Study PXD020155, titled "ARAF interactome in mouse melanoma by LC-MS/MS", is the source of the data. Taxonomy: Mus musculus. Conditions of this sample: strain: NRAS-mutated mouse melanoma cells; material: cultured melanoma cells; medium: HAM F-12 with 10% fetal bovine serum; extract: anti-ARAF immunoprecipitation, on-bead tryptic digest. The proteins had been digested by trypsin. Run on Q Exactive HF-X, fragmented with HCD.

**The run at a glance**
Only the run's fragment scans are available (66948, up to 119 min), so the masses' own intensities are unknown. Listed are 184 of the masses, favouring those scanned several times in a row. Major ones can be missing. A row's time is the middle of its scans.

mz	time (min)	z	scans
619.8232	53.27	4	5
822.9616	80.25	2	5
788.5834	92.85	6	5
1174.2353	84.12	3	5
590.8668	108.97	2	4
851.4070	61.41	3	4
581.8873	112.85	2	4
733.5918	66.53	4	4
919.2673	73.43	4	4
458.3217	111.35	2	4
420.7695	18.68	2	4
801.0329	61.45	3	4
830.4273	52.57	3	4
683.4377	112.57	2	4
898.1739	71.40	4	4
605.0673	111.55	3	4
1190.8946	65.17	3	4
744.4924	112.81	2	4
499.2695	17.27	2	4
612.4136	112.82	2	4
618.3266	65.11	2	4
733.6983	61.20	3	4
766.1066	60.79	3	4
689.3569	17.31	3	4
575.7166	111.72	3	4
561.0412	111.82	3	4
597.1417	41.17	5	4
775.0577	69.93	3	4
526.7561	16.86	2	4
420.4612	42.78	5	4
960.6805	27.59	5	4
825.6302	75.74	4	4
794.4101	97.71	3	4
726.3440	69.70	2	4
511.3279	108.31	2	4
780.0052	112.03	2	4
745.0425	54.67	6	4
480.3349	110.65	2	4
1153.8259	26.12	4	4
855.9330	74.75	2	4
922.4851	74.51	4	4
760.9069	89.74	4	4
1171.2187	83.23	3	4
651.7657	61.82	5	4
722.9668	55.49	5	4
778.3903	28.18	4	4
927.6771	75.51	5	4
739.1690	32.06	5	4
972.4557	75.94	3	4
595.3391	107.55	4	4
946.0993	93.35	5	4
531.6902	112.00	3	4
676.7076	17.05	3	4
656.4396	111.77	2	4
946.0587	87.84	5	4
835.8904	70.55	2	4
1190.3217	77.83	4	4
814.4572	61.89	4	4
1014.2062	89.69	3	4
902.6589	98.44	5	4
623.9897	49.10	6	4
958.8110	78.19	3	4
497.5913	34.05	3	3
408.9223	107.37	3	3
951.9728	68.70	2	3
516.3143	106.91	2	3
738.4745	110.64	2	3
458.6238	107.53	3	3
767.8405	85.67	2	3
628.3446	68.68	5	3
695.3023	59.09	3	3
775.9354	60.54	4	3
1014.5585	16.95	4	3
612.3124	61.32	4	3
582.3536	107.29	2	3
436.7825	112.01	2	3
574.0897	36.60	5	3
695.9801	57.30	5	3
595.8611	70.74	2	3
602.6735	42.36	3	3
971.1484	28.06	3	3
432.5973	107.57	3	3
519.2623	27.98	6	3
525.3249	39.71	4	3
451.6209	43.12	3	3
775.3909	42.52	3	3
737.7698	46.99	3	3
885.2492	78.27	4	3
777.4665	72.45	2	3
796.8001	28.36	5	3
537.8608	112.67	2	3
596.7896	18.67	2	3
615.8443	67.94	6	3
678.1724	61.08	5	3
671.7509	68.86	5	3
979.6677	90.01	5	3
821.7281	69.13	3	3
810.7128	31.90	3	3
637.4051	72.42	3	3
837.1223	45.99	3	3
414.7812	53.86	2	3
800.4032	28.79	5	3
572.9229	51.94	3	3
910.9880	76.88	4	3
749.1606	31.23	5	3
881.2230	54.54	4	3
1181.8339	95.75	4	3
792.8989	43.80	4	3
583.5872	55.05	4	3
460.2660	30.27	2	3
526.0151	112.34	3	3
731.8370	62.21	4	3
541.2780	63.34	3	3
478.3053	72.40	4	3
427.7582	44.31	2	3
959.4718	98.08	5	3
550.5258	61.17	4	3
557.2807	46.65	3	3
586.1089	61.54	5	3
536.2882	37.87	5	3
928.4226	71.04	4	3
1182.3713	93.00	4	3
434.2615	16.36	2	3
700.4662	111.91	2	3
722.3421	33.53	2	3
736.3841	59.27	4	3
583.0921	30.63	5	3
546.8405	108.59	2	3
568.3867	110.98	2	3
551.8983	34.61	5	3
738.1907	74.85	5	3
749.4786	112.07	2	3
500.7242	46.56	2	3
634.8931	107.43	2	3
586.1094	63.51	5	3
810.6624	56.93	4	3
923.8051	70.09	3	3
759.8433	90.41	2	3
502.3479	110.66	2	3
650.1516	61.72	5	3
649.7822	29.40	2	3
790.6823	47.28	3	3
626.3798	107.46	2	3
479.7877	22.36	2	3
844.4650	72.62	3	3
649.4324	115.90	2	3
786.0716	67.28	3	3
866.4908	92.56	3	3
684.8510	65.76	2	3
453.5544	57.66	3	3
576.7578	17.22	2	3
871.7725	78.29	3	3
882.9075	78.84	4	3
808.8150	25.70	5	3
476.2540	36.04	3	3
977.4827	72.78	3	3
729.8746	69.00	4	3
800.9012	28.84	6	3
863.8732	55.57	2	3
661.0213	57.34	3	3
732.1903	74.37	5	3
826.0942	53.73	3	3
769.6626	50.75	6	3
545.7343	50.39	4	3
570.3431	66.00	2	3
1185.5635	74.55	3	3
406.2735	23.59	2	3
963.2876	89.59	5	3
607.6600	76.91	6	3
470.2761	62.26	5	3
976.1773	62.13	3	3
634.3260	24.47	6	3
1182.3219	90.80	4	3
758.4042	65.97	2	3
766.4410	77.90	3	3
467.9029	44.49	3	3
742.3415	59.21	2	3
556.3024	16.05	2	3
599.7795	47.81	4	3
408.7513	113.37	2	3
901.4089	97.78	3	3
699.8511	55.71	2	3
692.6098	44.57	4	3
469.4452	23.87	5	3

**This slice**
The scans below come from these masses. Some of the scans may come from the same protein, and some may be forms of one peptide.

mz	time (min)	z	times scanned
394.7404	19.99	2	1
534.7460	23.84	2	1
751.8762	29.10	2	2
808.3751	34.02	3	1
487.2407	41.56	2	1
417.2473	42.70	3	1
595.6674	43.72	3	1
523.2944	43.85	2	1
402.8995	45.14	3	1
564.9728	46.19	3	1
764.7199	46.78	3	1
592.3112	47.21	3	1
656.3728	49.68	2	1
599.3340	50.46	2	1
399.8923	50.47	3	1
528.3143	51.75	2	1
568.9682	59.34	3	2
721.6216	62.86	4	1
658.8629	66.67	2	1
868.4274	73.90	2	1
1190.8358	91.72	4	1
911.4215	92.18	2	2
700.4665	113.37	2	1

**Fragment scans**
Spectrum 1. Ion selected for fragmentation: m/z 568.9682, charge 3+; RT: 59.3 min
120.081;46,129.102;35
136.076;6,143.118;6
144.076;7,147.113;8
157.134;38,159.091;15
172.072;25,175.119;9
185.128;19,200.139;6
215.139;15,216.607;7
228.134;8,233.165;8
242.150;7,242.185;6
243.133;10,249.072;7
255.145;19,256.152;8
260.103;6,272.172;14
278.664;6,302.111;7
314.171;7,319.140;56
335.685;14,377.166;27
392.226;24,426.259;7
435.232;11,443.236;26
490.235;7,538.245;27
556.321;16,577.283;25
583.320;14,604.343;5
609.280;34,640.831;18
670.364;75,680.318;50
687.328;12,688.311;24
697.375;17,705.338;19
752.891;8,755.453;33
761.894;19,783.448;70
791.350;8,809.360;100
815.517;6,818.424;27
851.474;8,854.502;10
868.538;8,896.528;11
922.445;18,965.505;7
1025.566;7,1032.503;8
Annotated peaks: nothing assigned
Candidate: unassigned

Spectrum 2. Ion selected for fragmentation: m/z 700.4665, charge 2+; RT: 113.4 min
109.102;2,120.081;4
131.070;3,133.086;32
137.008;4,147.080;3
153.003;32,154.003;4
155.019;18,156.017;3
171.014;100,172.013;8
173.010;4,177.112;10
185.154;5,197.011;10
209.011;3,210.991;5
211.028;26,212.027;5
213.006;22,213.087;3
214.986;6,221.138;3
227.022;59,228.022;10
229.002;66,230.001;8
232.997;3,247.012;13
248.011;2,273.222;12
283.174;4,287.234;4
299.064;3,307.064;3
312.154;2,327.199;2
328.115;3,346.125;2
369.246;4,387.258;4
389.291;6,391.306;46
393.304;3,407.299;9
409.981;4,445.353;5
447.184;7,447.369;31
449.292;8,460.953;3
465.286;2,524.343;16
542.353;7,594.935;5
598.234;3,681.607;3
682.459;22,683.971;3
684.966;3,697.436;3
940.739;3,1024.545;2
Annotated peaks: nothing assigned
Candidate: unassigned

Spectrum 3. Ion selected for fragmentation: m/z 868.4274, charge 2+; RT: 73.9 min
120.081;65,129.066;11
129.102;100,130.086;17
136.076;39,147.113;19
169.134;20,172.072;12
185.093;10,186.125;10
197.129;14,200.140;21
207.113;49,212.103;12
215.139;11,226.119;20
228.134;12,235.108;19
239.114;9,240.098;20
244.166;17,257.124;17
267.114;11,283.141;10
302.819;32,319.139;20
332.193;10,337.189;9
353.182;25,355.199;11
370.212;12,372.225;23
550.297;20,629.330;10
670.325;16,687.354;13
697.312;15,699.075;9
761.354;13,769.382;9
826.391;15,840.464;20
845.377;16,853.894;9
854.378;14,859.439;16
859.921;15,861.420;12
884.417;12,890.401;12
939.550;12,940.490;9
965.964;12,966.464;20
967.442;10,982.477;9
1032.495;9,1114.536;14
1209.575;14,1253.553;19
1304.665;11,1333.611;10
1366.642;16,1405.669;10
Annotated peaks: y1 +K at 147.113; y3 +PQ at 372.225; y7 at 861.420; y11 at 1253.553; y12 +L at 1366.642; b2 +QQ at 257.124; b3 +L at 370.212; y1-H2O at 129.102; y1-NH3 at 130.086; y3-NH3 at 355.199; b2-H2O at 239.114; b2-NH3 at 240.098; b3-NH3 at 353.182; precursor-H2O^2+ at 859.439; precursor-NH3^2+ at 859.921; internal-LGG at 228.134; Imm-Y at 136.076
Candidate: QQLLGGYDMLMNPQK, 0.90
Protein: Protein arginine methyltransferase NDUFAF7, mitochondrial (Ndufaf7, Q9CWG8)

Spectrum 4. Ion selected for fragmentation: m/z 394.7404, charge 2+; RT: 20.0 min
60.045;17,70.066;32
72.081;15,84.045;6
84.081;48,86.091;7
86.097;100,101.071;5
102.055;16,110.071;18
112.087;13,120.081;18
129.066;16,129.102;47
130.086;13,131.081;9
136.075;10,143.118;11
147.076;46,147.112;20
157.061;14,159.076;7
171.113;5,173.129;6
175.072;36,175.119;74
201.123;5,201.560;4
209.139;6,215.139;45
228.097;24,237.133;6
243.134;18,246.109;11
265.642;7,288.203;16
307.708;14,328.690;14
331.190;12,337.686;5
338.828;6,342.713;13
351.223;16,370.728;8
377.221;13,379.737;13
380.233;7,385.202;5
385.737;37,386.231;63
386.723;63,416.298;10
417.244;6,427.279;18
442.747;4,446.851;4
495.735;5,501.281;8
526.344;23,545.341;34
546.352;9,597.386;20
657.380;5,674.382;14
Annotated peaks: y1 +R at 175.119; y2 +L at 288.203; y5^2+ +AVR at 307.708; y6^2+ +S at 351.223; b2 +SS at 175.072; b3 +A at 246.109; b5 +VR at 501.281; y3-NH3 at 427.279; y4-NH3 at 526.344; y5-NH3 at 597.386; y6-NH3^2+ at 342.713; b2-H2O at 157.061; b3-H2O at 228.097; a1 at 60.045; a2 at 147.076; precursor-H2O^2+ at 385.737; precursor-NH3^2+ at 386.231; internal-SA-CO at 131.081; internal-AV-CO at 143.118; internal-SA at 159.076; internal-AV at 171.113; Imm-V at 72.081; Imm-L/I at 86.097; Imm-R-NH3 at 112.087
Candidate: SSAVRLR, 0.90
Protein: Vimentin (Vim, P20152)

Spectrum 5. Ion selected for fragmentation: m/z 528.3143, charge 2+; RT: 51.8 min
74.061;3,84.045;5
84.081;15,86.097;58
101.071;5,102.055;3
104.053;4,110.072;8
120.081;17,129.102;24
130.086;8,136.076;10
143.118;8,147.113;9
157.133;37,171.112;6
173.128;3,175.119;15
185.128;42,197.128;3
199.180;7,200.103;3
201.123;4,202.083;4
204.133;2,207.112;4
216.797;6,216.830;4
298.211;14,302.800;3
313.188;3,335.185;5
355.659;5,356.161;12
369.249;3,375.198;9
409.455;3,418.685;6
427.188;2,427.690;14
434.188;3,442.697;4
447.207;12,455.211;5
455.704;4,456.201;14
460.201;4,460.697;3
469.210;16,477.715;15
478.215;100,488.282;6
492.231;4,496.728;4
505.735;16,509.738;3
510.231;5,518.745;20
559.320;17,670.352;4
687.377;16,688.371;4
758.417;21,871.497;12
Annotated peaks: y1 +R at 175.119; y3 +AE at 375.198; y4 +I at 488.282; y5 +A at 559.320; y6 +Q at 687.377; y7 +A at 758.417; y8 +L at 871.497; b2 +AL at 185.128; b3 +L at 298.211; b4 +A at 369.249; y6-NH3 at 670.352; y6-H2O^2+ at 335.185; a2 at 157.133; internal-LAQ at 313.188; Imm-E-H2O at 84.045; Imm-L/I at 86.097; Imm-Q at 101.071; Imm-E at 102.055
Candidate: ALLAQAIAER, 0.99
Protein: RAB6-interacting golgin (Gorab, Q8BRM2)

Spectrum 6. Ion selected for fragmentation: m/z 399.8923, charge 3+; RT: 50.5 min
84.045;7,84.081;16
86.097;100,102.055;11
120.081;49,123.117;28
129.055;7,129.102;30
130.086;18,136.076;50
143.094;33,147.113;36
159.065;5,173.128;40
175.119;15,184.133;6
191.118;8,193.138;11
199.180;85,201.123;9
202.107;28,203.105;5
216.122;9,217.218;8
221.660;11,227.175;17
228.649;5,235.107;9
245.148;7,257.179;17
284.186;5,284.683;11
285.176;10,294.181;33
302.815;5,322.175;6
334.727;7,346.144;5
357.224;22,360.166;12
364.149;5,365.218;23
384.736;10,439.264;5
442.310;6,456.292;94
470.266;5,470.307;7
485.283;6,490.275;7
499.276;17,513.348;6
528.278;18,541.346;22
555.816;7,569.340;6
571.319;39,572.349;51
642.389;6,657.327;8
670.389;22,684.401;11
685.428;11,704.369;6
Annotated peaks: y1 +K at 147.113; y2 +F at 294.181; y3 +A at 365.218; y4 +Y at 528.278; y5 +E at 657.327; y8^2+ +RIA at 499.276; y9^2+ +L at 555.816; b2 +SL at 201.123; b3 +R at 357.224; b4 +I at 470.307; b5 +A at 541.346; b6 +E at 670.389; y1-H2O at 129.102; y1-NH3 at 130.086; y8-H2O^2+ at 490.275; a2 at 173.128; a4 at 442.310; a5 at 513.348; a6 at 642.389; internal-YA at 235.107; internal-AEY at 364.149; Imm-E-H2O at 84.045; Imm-K-NH3 at 84.081; Imm-L/I at 86.097; Imm-E at 102.055; Imm-F at 120.081; Imm-Y at 136.076
Candidate: SLRIAEYAFK, 0.99
Protein: Isocitrate dehydrogenase [NAD] subunit gamma 1, mitochondrial (Idh3g, P70404)

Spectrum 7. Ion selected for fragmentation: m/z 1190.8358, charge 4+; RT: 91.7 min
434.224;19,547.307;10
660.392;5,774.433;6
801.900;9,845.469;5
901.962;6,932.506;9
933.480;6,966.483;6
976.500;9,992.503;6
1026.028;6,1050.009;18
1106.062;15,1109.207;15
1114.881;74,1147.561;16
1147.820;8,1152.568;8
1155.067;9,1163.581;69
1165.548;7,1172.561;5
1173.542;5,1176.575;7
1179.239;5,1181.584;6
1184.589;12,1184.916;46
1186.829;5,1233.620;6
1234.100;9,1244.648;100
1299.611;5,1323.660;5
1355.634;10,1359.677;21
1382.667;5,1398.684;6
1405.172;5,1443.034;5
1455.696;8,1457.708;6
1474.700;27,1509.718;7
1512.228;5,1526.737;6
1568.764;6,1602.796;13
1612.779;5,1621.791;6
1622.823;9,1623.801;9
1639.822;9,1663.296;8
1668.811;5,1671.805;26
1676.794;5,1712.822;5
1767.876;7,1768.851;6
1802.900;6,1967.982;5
Annotated peaks: nothing assigned
Candidate: unidentified

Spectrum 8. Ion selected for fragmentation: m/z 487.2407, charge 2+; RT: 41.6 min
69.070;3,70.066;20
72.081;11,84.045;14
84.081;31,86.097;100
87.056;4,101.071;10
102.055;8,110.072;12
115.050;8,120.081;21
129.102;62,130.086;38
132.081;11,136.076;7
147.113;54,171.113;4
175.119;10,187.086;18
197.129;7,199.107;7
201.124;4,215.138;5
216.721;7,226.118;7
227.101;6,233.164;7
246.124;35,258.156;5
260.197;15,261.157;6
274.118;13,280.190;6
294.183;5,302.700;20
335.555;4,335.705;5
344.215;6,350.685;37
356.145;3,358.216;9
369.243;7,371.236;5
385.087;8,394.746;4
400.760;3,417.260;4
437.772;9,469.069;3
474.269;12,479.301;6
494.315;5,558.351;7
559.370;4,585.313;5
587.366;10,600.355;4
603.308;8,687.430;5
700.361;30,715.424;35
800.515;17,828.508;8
Annotated peaks: y1 +R at 175.119; y4 +EVA at 474.269; y5 +E at 603.308; y6 +P at 700.361; y6^2+ at 350.685; b2 +SW at 274.118; a2 at 246.124; internal-PEE at 356.145; Imm-P at 70.066; Imm-V at 72.081; Imm-E-H2O at 84.045; Imm-E at 102.055
Candidate: SWPEEVAR, 0.98
Protein: Histone-lysine N-methyltransferase SETD1A (Setd1a, E9PYH6)

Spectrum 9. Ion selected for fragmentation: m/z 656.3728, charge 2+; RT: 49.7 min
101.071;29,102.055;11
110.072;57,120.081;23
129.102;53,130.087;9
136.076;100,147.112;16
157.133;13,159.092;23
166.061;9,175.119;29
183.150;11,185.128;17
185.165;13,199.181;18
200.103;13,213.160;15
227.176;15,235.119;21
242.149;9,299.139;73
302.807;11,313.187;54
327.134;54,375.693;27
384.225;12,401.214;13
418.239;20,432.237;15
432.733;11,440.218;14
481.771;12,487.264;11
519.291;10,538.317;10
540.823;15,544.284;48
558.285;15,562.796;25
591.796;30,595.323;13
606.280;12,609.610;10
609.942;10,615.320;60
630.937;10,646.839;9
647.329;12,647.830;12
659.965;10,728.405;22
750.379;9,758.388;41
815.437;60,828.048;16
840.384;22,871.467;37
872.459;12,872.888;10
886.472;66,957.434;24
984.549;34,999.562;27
Annotated peaks: y1 +R at 175.119; y4 +PQS at 487.264; y5 +G at 544.284; y6 +A at 615.320; y7 +I at 728.405; y8 +S at 815.437; y9 +A at 886.472; y10 +L at 999.562; b2 +IA at 185.128; b3 +Q at 313.187; a2 at 157.133; internal-IAG at 242.149; internal-AQLA at 384.225; Imm-Q at 101.071
Candidate: IAQLASIAGPQSR, 0.99
Protein: E1A-binding protein p400 (Ep400, Q8CHI8)
Probably mixed in: YYLLYYREK (2+), giving y1 at 147.112; b2 at 327.134; b3 at 440.218; y4 at 595.323; y5 at 758.388; y6 at 871.467; y7 at 984.549

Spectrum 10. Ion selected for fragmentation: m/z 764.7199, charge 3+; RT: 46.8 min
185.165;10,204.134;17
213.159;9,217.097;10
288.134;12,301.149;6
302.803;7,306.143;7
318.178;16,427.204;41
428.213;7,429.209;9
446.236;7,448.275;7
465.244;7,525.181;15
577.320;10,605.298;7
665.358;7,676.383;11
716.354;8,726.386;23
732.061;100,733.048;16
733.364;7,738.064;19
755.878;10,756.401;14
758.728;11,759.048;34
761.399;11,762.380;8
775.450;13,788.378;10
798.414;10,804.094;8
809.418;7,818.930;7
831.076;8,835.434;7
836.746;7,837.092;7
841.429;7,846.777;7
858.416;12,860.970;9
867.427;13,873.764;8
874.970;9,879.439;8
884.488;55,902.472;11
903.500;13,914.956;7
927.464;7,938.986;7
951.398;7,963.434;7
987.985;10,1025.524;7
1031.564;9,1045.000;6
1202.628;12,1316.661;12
Annotated peaks: y2 +GK at 204.134; y3 +N at 318.178; y4 +Q at 446.236; y9 at 902.472; y13^2+ at 665.358; y17^2+ at 884.488; b4 at 525.181; b8 at 963.434; b14^2+ at 788.378; b16^2+ +AS at 867.427; b18^2+ +IQ at 987.985; b19^2+ +N at 1045.000; y3-NH3 at 301.149; y4-NH3 at 429.209; b4-H3PO4 at 427.204; b16-H2O^2+ at 858.416; b17-H3PO4^2+ at 874.970; b17-H2O^2+ at 914.956; b18-H3PO4^2+ at 938.986; precursor-H3PO4^3+ at 732.061; precursor-H2O^3+ at 758.728; precursor-NH3^3+ at 759.048
Candidate: SRNS(ph)PLLDRASLGQASIQNGK, 0.55; alternatively S(ph)RNSPLLDRASLGQASIQNGK, 0.35
The peaks do not settle the modification site.
Protein: Serine/threonine-protein kinase MARK2 (Mark2, Q05512)

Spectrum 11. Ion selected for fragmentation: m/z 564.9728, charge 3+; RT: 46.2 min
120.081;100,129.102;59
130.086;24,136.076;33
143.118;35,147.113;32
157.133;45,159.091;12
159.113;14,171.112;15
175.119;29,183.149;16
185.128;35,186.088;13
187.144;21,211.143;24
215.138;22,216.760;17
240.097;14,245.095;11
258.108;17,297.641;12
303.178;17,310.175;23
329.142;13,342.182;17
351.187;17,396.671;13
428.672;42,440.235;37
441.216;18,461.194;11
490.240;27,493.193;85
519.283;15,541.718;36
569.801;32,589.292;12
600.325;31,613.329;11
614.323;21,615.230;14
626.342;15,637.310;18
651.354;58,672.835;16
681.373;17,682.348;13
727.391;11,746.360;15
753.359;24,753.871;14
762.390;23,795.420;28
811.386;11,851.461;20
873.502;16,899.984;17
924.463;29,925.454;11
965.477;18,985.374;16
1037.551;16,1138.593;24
Annotated peaks: y1 +R at 175.119; y2 +Q at 303.178; y3 +H at 440.235; y5 +QI at 681.373; y6 +N at 795.420; y7 +E at 924.463; y8 +L at 1037.551; y9 +T at 1138.593; y9^2+ at 569.801; y10^2+ +I at 626.342; b2 +LA at 185.128; a2 at 157.133
Candidate: LAEQITLENQIHQR, 0.99
Protein: E1A-binding protein p400 (Ep400, Q8CHI8)
Probably mixed in: RGHNEM(ox)DEPM(ox)FTQPLMYK (4+), giving y1 at 147.113; y2 at 310.175; b3 at 351.187; y3 at 441.216; y5 at 651.354; b8 at 985.374

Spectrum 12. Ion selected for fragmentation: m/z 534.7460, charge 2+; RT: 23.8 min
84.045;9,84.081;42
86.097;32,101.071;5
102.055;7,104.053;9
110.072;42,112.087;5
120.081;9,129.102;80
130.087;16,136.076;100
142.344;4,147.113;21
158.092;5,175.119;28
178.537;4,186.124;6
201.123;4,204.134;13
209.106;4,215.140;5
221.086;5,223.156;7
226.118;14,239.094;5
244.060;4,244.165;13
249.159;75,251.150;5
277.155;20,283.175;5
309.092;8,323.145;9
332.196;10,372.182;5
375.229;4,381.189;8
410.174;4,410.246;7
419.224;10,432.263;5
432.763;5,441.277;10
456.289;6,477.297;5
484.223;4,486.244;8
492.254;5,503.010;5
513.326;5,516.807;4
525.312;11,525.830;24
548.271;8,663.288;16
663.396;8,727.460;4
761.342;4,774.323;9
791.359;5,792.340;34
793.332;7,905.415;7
Annotated peaks: y1 +K at 147.113; y2 +G at 204.134; y3 +Q at 332.196; y4 +S at 419.224; y5 +E at 548.271; y6 +D at 663.288; y7 +E at 792.340; y8 +L at 905.415; b2 +YL at 277.155; y1-H2O at 129.102; y1-NH3 at 130.087; y2-H2O at 186.124; y6-H2O^2+ at 323.145; y7-H2O at 774.323; a2 at 249.159; Imm-E-H2O at 84.045; Imm-K-NH3 at 84.081; Imm-L/I at 86.097; Imm-Q at 101.071; Imm-E at 102.055; Imm-Y at 136.076
Candidate: YLEDESQGK, 0.99
Protein: R3H domain-containing protein 4 (R3hdm4, Q4VBF2)

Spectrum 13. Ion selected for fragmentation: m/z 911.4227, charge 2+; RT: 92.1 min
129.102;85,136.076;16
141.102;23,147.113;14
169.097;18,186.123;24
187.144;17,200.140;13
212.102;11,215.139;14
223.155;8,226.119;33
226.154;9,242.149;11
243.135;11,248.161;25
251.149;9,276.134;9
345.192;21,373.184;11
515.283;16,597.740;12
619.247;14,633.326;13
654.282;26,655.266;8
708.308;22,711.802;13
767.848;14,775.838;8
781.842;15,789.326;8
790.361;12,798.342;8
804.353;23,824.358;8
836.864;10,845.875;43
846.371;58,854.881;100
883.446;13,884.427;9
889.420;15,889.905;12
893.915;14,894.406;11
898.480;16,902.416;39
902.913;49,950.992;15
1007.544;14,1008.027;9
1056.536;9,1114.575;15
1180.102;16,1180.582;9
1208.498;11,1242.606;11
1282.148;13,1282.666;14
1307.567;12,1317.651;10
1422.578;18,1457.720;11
Annotated peaks: y5 at 633.326; y9 at 1208.498; y10 +V at 1307.567; y11 +D at 1422.578; y12^2+ +K at 775.838; y13^2+ +G at 804.353; y14^2+ +T at 854.881; b2 +LT at 215.139; b5 +GKD at 515.283; b12^2+ at 708.308; b13^2+ +F at 781.842; b14^2+ +Q at 845.875; y2-H2O at 242.149; y2-NH3 at 243.135; y14-NH3^2+ at 846.371; b14-H2O^2+ at 836.864; a2 at 187.144; precursor-H2O^2+ at 902.416; precursor-NH3^2+ at 902.913; internal-GK at 186.123; internal-FQ at 276.134
Candidate: LTGKDVNFEFPEFQL + a calcium ion in place of two protons (+37.947 Da) (site open), 0.90
Protein: Small ribosomal subunit protein eS7 (Rps7, P62082)

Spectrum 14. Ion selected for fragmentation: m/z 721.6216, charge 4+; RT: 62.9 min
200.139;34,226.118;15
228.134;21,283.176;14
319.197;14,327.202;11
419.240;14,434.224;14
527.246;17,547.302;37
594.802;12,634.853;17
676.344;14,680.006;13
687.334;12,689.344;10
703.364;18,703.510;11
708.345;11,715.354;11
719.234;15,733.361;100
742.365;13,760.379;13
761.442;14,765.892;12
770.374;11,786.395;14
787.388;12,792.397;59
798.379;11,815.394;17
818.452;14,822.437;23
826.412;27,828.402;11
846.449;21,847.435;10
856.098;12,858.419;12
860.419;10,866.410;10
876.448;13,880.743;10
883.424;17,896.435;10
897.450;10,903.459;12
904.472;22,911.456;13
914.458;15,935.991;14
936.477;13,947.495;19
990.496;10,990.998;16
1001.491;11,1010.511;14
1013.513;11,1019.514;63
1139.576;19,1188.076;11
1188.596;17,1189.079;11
Annotated peaks: y3 +ATK at 319.197; y4 +D at 434.224; y7 +TII at 761.442; y9 +HD at 1013.513; y13^2+ at 765.892; y14^2+ +L at 822.437; y16^2+ +SY at 947.495; y17^2+ +S at 990.998; y18^2+ +G at 1019.514; y18^3+ at 680.006; b3 +RYV at 419.240; b4 +Q at 547.302; b5 +E at 676.344; b6 +G at 733.361; b7 +I at 846.449; b8 +G at 903.459; b9 +S at 990.496; b16^2+ at 935.991; b18^3+ +HD at 708.345; y18-H2O^2+ at 1010.511; b6-H2O at 715.354; b13-NH3^2+ at 742.365; a7 at 818.452; internal-VQ-CO at 200.139; internal-VQ at 228.134
Candidate: RYVQEGIGSSYLFRVDHDTIIDATK, 0.99
Protein: Histone-lysine N-methyltransferase SETD1A (Setd1a, E9PYH6)

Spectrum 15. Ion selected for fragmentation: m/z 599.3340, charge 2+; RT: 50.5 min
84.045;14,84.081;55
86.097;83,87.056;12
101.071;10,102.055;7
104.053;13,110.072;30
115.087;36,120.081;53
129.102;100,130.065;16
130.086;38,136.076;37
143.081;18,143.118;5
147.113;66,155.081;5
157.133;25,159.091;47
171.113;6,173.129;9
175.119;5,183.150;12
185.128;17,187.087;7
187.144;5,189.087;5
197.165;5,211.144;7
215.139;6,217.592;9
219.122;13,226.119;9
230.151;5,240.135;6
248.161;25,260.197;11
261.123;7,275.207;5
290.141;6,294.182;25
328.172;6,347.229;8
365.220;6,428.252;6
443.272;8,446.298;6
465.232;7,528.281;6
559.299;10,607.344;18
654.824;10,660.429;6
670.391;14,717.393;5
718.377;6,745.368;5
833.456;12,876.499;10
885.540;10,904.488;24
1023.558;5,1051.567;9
Same neutral mass as scan 6, in a different charge state and at about the same time. The peaks in common include scan 6's b6, y1, y2, y3 and y4.
Annotated peaks: y1 +K at 147.113; y2 +F at 294.182; y3 +A at 365.220; y4 +Y at 528.281; b6 at 670.391; b7 +Y at 833.456; b8 +A at 904.488; b9 +F at 1051.567; y1-H2O at 129.102; y1-NH3 at 130.086; a2 at 173.129; a8 at 876.499; Imm-E-H2O at 84.045; Imm-K-NH3 at 84.081; Imm-L/I at 86.097; Imm-E at 102.055; Imm-F at 120.081; Imm-Y at 136.076
Candidate: SLRIAEYAFK, 0.90
Protein: Isocitrate dehydrogenase [NAD] subunit gamma 1, mitochondrial (Idh3g, P70404)
Probably mixed in: KLGEMWNNLSDNEKQPYVTK (4+), giving y2 at 248.161; y3 at 347.229; b4 at 428.252; y5 at 607.344; b6 at 745.368

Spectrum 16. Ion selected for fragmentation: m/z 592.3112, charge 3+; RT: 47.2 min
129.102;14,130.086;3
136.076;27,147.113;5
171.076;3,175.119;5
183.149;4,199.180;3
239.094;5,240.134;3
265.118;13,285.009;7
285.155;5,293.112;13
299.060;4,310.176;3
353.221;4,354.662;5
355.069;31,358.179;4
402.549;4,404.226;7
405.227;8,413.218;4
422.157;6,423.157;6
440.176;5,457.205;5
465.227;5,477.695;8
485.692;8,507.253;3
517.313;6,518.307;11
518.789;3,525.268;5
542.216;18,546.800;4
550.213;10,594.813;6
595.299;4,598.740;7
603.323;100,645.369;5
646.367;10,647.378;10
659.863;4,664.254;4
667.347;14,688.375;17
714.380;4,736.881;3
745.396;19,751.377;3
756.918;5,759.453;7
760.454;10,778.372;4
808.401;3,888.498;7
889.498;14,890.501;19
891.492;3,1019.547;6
Annotated peaks: y1 +R at 175.119; y8^2+ at 413.218; y11^2+ +GPI at 546.800; y12^2+ +P(ox) at 603.323; y13^2+ +L at 659.863; y14^2+ +G at 688.375; y15^2+ +N at 745.396; b5 at 457.205; y7-NH3 at 751.377; y8-NH3 at 808.401; y12-NH3^2+ at 594.813; y15-NH3^2+ at 736.881; b5-NH3 at 440.176; internal-GLN at 285.155
Candidate: DGLNGLP(ox)GPIGP(ox)P(ox)GPRGR, 0.20; alternatively DGLNGLP(ox)GPIGPP(ox)GP(ox)RGR, 0.20
The peaks do not settle the modification site.
Protein: Collagen alpha-1(I) chain (Col1a1, P11087), if the peptide is right

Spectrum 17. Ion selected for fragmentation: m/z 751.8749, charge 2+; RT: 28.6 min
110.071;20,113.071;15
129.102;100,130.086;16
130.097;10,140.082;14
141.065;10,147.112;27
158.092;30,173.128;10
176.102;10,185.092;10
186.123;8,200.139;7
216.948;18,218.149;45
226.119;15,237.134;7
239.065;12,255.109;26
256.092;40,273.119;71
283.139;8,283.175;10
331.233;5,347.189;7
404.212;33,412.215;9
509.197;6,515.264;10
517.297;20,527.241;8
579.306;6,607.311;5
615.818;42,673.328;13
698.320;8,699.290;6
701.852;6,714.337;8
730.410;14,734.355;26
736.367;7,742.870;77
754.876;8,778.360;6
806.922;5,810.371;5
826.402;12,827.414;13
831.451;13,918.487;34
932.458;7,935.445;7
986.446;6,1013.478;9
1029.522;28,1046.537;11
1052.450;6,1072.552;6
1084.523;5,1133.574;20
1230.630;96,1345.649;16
Annotated peaks: nothing assigned
Candidate: no confident match

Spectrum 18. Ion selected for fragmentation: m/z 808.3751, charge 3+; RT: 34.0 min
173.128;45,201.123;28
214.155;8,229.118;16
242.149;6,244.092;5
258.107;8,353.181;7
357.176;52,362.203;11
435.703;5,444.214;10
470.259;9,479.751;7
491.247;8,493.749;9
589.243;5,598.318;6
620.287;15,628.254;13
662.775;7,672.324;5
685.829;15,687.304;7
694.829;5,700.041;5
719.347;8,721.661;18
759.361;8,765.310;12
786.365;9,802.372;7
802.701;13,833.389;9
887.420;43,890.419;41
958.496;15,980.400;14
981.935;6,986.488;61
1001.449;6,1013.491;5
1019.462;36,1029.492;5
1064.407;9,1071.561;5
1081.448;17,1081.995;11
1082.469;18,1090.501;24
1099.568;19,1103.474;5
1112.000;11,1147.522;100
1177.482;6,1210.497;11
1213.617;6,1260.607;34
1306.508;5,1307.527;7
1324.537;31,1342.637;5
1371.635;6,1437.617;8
Annotated peaks: y5 at 628.254; y6 +H at 765.310; y8 +SQ at 980.400; y9 +T at 1081.448; y10 +E at 1210.497; y11 +N at 1324.537; y11^2+ at 662.775; y12 +I at 1437.617; y19^2+ at 1112.000; b2 +TV at 201.123; b7 at 759.361; b8 +Q at 887.420; b8^2+ at 444.214; b9 +V at 986.488; b9^2+ at 493.749; b10 +I at 1099.568; b11 +N at 1213.617; b12 +E at 1342.637; b19^2+ at 1081.995; y9-NH3 at 1064.407; y11-H2O at 1306.508; y11-NH3 at 1307.527; y19-NH3^2+ at 1103.474; b8-NH3^2+ at 435.703; a2 at 173.128; a9 at 958.496; precursor-H2O^3+ at 802.372; precursor-NH3^3+ at 802.701; internal-VE at 229.118; internal-NE at 244.092; internal-INE at 357.176
Candidate: TVETRDGQVINETSQHHDDLE, 0.99
Protein: Vimentin (Vim, P20152)

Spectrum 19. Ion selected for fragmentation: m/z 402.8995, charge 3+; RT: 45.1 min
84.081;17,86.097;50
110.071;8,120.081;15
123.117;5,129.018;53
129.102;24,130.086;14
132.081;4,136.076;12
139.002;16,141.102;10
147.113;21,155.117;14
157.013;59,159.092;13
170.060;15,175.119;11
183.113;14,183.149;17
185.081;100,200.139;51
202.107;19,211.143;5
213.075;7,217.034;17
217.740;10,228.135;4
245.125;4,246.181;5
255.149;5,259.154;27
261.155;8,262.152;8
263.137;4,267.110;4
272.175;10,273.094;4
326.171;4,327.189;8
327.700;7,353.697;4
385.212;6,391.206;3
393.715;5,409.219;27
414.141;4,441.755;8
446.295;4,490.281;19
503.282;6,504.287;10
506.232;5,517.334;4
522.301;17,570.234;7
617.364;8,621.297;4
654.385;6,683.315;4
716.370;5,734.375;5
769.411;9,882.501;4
Annotated peaks: y1 +K at 147.113; y2 +V at 246.181; y4 +SL at 446.295; y5 +A at 517.334; y6 +H at 654.385; y6^2+ at 327.700; y7 +D at 769.411; y7^2+ at 385.212; y8 +L at 882.501; y8^2+ at 441.755; y9^2+ +P at 490.281; y9^3+ at 327.189; b2 +NL at 228.135; y1-H2O at 129.102; y1-NH3 at 130.086; a2 at 200.139; internal-PLD at 326.171; internal-PLDHAS at 621.297; Imm-K-NH3 at 84.081; Imm-L/I at 86.097; Imm-H at 110.071
Candidate: NLPLDHASLVK, 0.99
Protein: Histone-lysine N-methyltransferase SETD1A (Setd1a, E9PYH6)
Probably mixed in: EHM(ox)VGIIFSR (3+), giving y1 at 175.119; y2 at 262.152; b2 at 267.110; y3 at 409.219; b3 at 414.141; y4 at 522.301; b5 at 570.234; b6 at 683.315

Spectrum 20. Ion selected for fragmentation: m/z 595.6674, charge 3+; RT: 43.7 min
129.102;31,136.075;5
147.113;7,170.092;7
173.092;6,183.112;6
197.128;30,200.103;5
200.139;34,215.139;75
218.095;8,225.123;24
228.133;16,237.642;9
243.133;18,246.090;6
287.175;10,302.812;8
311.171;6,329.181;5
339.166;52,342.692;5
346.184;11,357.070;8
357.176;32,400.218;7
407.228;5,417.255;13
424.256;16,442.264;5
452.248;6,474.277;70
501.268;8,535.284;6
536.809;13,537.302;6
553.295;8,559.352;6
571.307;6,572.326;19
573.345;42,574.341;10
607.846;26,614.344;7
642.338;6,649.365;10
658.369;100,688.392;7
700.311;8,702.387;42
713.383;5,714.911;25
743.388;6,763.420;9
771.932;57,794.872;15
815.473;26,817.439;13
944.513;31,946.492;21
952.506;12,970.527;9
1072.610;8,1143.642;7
Annotated peaks: y1 +K at 147.113; y4 +GGR at 417.255; y5 +G at 474.277; y5^2+ at 237.642; y6 +V at 573.345; y6^2+ at 287.175; y7 +E at 702.387; y8 +I at 815.473; y9 +E at 944.513; y10 +K at 1072.610; y10^2+ at 536.809; y11 +A at 1143.642; y11^2+ at 572.326; y12^2+ +A at 607.846; y13^2+ +T at 658.369; y14^2+ +I at 714.911; y15^2+ +N at 771.932; b2 +EL at 243.133; b3 +N at 357.176; b5 +IT at 571.307; b6 +A at 642.338; b7 +A at 713.383; b9 +KE at 970.527; y1-H2O at 129.102; y7-H2O^2+ at 342.692; y13-H2O^2+ at 649.365; y15-NH3^2+ at 763.420; b2-H2O at 225.123; b3-H2O at 339.166; b4-H2O at 452.248; b5-H2O at 553.295; b9-H2O at 952.506; a2 at 215.139; a3 at 329.181; internal-TA at 173.092; internal-AK at 200.139; internal-LN at 228.133; internal-NITA at 400.218; internal-LNIT at 442.264
Candidate: ELNITAAKEIEVGGGRK, 0.99
Protein: Small ribosomal subunit protein eS7 (Rps7, P62082)

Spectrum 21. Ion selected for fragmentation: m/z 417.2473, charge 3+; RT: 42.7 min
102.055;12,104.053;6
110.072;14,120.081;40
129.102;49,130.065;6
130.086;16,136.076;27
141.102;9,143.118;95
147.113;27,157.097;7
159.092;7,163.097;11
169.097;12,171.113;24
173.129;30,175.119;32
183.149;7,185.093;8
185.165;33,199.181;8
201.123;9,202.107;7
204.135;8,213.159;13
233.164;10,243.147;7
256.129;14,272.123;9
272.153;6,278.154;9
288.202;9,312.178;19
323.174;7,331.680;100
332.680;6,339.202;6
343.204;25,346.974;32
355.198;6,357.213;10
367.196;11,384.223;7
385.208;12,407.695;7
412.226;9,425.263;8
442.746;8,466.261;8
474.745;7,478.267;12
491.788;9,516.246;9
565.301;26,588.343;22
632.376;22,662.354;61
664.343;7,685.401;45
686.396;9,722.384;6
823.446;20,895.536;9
Annotated peaks: y1 +K at 147.113; y5 at 588.343; y6 +P at 685.401; y6^2+ at 343.204; y8 +PL at 895.536; y9^2+ +S at 491.788; y11^3+ +PA at 384.223; b4 at 355.198; y1-H2O at 129.102; y1-NH3 at 130.086
Candidate: VPASPLPGLDRK, 0.90
Protein: Serine/threonine-protein kinase MARK2 (Mark2, Q05512)

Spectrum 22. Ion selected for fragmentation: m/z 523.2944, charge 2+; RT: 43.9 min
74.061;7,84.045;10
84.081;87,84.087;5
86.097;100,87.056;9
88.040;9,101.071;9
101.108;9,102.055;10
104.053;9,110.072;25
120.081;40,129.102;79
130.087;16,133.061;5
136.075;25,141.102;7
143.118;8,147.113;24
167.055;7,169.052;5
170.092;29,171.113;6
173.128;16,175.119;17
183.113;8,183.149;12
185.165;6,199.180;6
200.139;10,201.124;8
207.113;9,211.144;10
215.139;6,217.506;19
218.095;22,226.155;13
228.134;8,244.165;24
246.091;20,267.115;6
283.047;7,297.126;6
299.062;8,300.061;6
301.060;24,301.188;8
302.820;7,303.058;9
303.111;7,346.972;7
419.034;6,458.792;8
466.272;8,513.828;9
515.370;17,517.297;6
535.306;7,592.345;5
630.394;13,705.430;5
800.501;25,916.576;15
Annotated peaks: y1 +K at 147.113; y4 +VRL at 515.370; y5 +D at 630.394; y7 +GI at 800.501; y8^2+ +M at 466.272; b2 +NM at 246.091; b3 +G at 303.111; y1-H2O at 129.102; y1-NH3 at 130.087; a1 at 87.056; a2 at 218.095; Imm-K-NH3 at 84.081; Imm-L/I at 86.097; Imm-D at 88.040; Imm-K at 101.108; Imm-M at 104.053
Candidate: NMGIDVRLK, 0.99
Protein: Protein arginine methyltransferase NDUFAF7, mitochondrial (Ndufaf7, Q9CWG8)

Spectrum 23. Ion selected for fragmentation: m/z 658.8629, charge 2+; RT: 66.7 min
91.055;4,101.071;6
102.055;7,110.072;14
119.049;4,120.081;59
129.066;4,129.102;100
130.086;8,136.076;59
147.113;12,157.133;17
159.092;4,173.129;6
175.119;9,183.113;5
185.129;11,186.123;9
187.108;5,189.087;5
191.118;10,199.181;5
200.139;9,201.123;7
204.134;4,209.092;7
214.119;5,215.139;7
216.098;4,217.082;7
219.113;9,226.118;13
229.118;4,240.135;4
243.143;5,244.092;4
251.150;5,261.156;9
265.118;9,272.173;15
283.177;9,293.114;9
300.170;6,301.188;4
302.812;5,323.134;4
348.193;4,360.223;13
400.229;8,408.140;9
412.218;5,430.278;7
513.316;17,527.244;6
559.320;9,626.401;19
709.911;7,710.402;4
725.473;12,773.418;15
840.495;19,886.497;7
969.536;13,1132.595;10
Annotated peaks: y1 +R at 175.119; y2 +P at 272.173; y3 +Q at 400.229; y4 +L at 513.316; y5 +I at 626.401; y6 +V at 725.473; y7 +D at 840.495; y8 +E at 969.536; y9 +Y at 1132.595; b2 +AL at 185.129; b3 +Y at 348.193; a2 at 157.133; internal-YED at 408.140; Imm-Q at 101.071; Imm-E at 102.055; Imm-Y at 136.076
Candidate: ALYEDVILQPR, 0.99
Protein: E1A-binding protein p400 (Ep400, Q8CHI8)

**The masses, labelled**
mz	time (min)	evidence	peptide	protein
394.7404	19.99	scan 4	SSAVRLR	Vim
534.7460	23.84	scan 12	YLEDESQGK	R3hdm4
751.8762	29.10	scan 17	not assigned	-
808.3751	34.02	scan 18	TVETRDGQVINETSQHHDDLE	Vim
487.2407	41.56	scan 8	SWPEEVAR	Setd1a
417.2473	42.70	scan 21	VPASPLPGLDRK	Mark2
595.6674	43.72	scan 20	ELNITAAKEIEVGGGRK	Rps7
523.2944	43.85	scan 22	NMGIDVRLK	Ndufaf7
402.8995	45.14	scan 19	NLPLDHASLVK	Setd1a
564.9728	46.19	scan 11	LAEQITLENQIHQR	Ep400
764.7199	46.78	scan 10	SRNS(ph)PLLDRASLGQASIQNGK (site uncertain)	Mark2
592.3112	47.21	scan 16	DGLNGLP(ox)GPIGP(ox)P(ox)GPRGR (only a guess)	Col1a1, if the peptide is right
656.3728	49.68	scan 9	IAQLASIAGPQSR	Ep400
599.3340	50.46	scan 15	SLRIAEYAFK	Idh3g
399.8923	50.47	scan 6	SLRIAEYAFK	Idh3g
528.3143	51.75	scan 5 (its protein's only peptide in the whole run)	ALLAQAIAER	Gorab (rests on one peptide)
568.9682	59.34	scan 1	not assigned	-
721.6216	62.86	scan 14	RYVQEGIGSSYLFRVDHDTIIDATK	Setd1a
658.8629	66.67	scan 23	ALYEDVILQPR	Ep400
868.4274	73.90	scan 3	QQLLGGYDMLMNPQK	Ndufaf7
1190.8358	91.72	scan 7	not assigned	-
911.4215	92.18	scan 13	LTGKDVNFEFPEFQL with a calcium ion in place of two protons (+37.947 Da); the site is not settled	Rps7
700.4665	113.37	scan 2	not assigned	-

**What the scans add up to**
- Scans 3 and 22: 2 peptides of Protein arginine methyltransferase NDUFAF7, mitochondrial (Ndufaf7, Q9CWG8). These scans cover residues 357-365 and 378-392 of its 436 residues.
- Scans 4 and 18: 2 peptides of Vimentin (Vim, P20152). These scans cover residues 65-71 and 446-466 of its 466 residues.
- Scans 8, 14 and 19: 3 peptides of Histone-lysine N-methyltransferase SETD1A (Setd1a, E9PYH6). These scans cover residues 1216-1234 and 1622-1646 of its 1716 residues.
- Scans 9, 11 and 23: 3 peptides of E1A-binding protein p400 (Ep400, Q8CHI8). These scans cover residues 770-783, 1333-1343 and 1524-1536 of its 3072 residues.
- Scans 10 and 21: 2 peptides of Serine/threonine-protein kinase MARK2 (Mark2, Q05512). These scans cover residues 450-461 and 480-500 of its 776 residues.
- Scans 13 and 20: 2 peptides of Small ribosomal subunit protein eS7 (Rps7, P62082). These scans cover residues 42-58 and 180-194 of its 194 residues.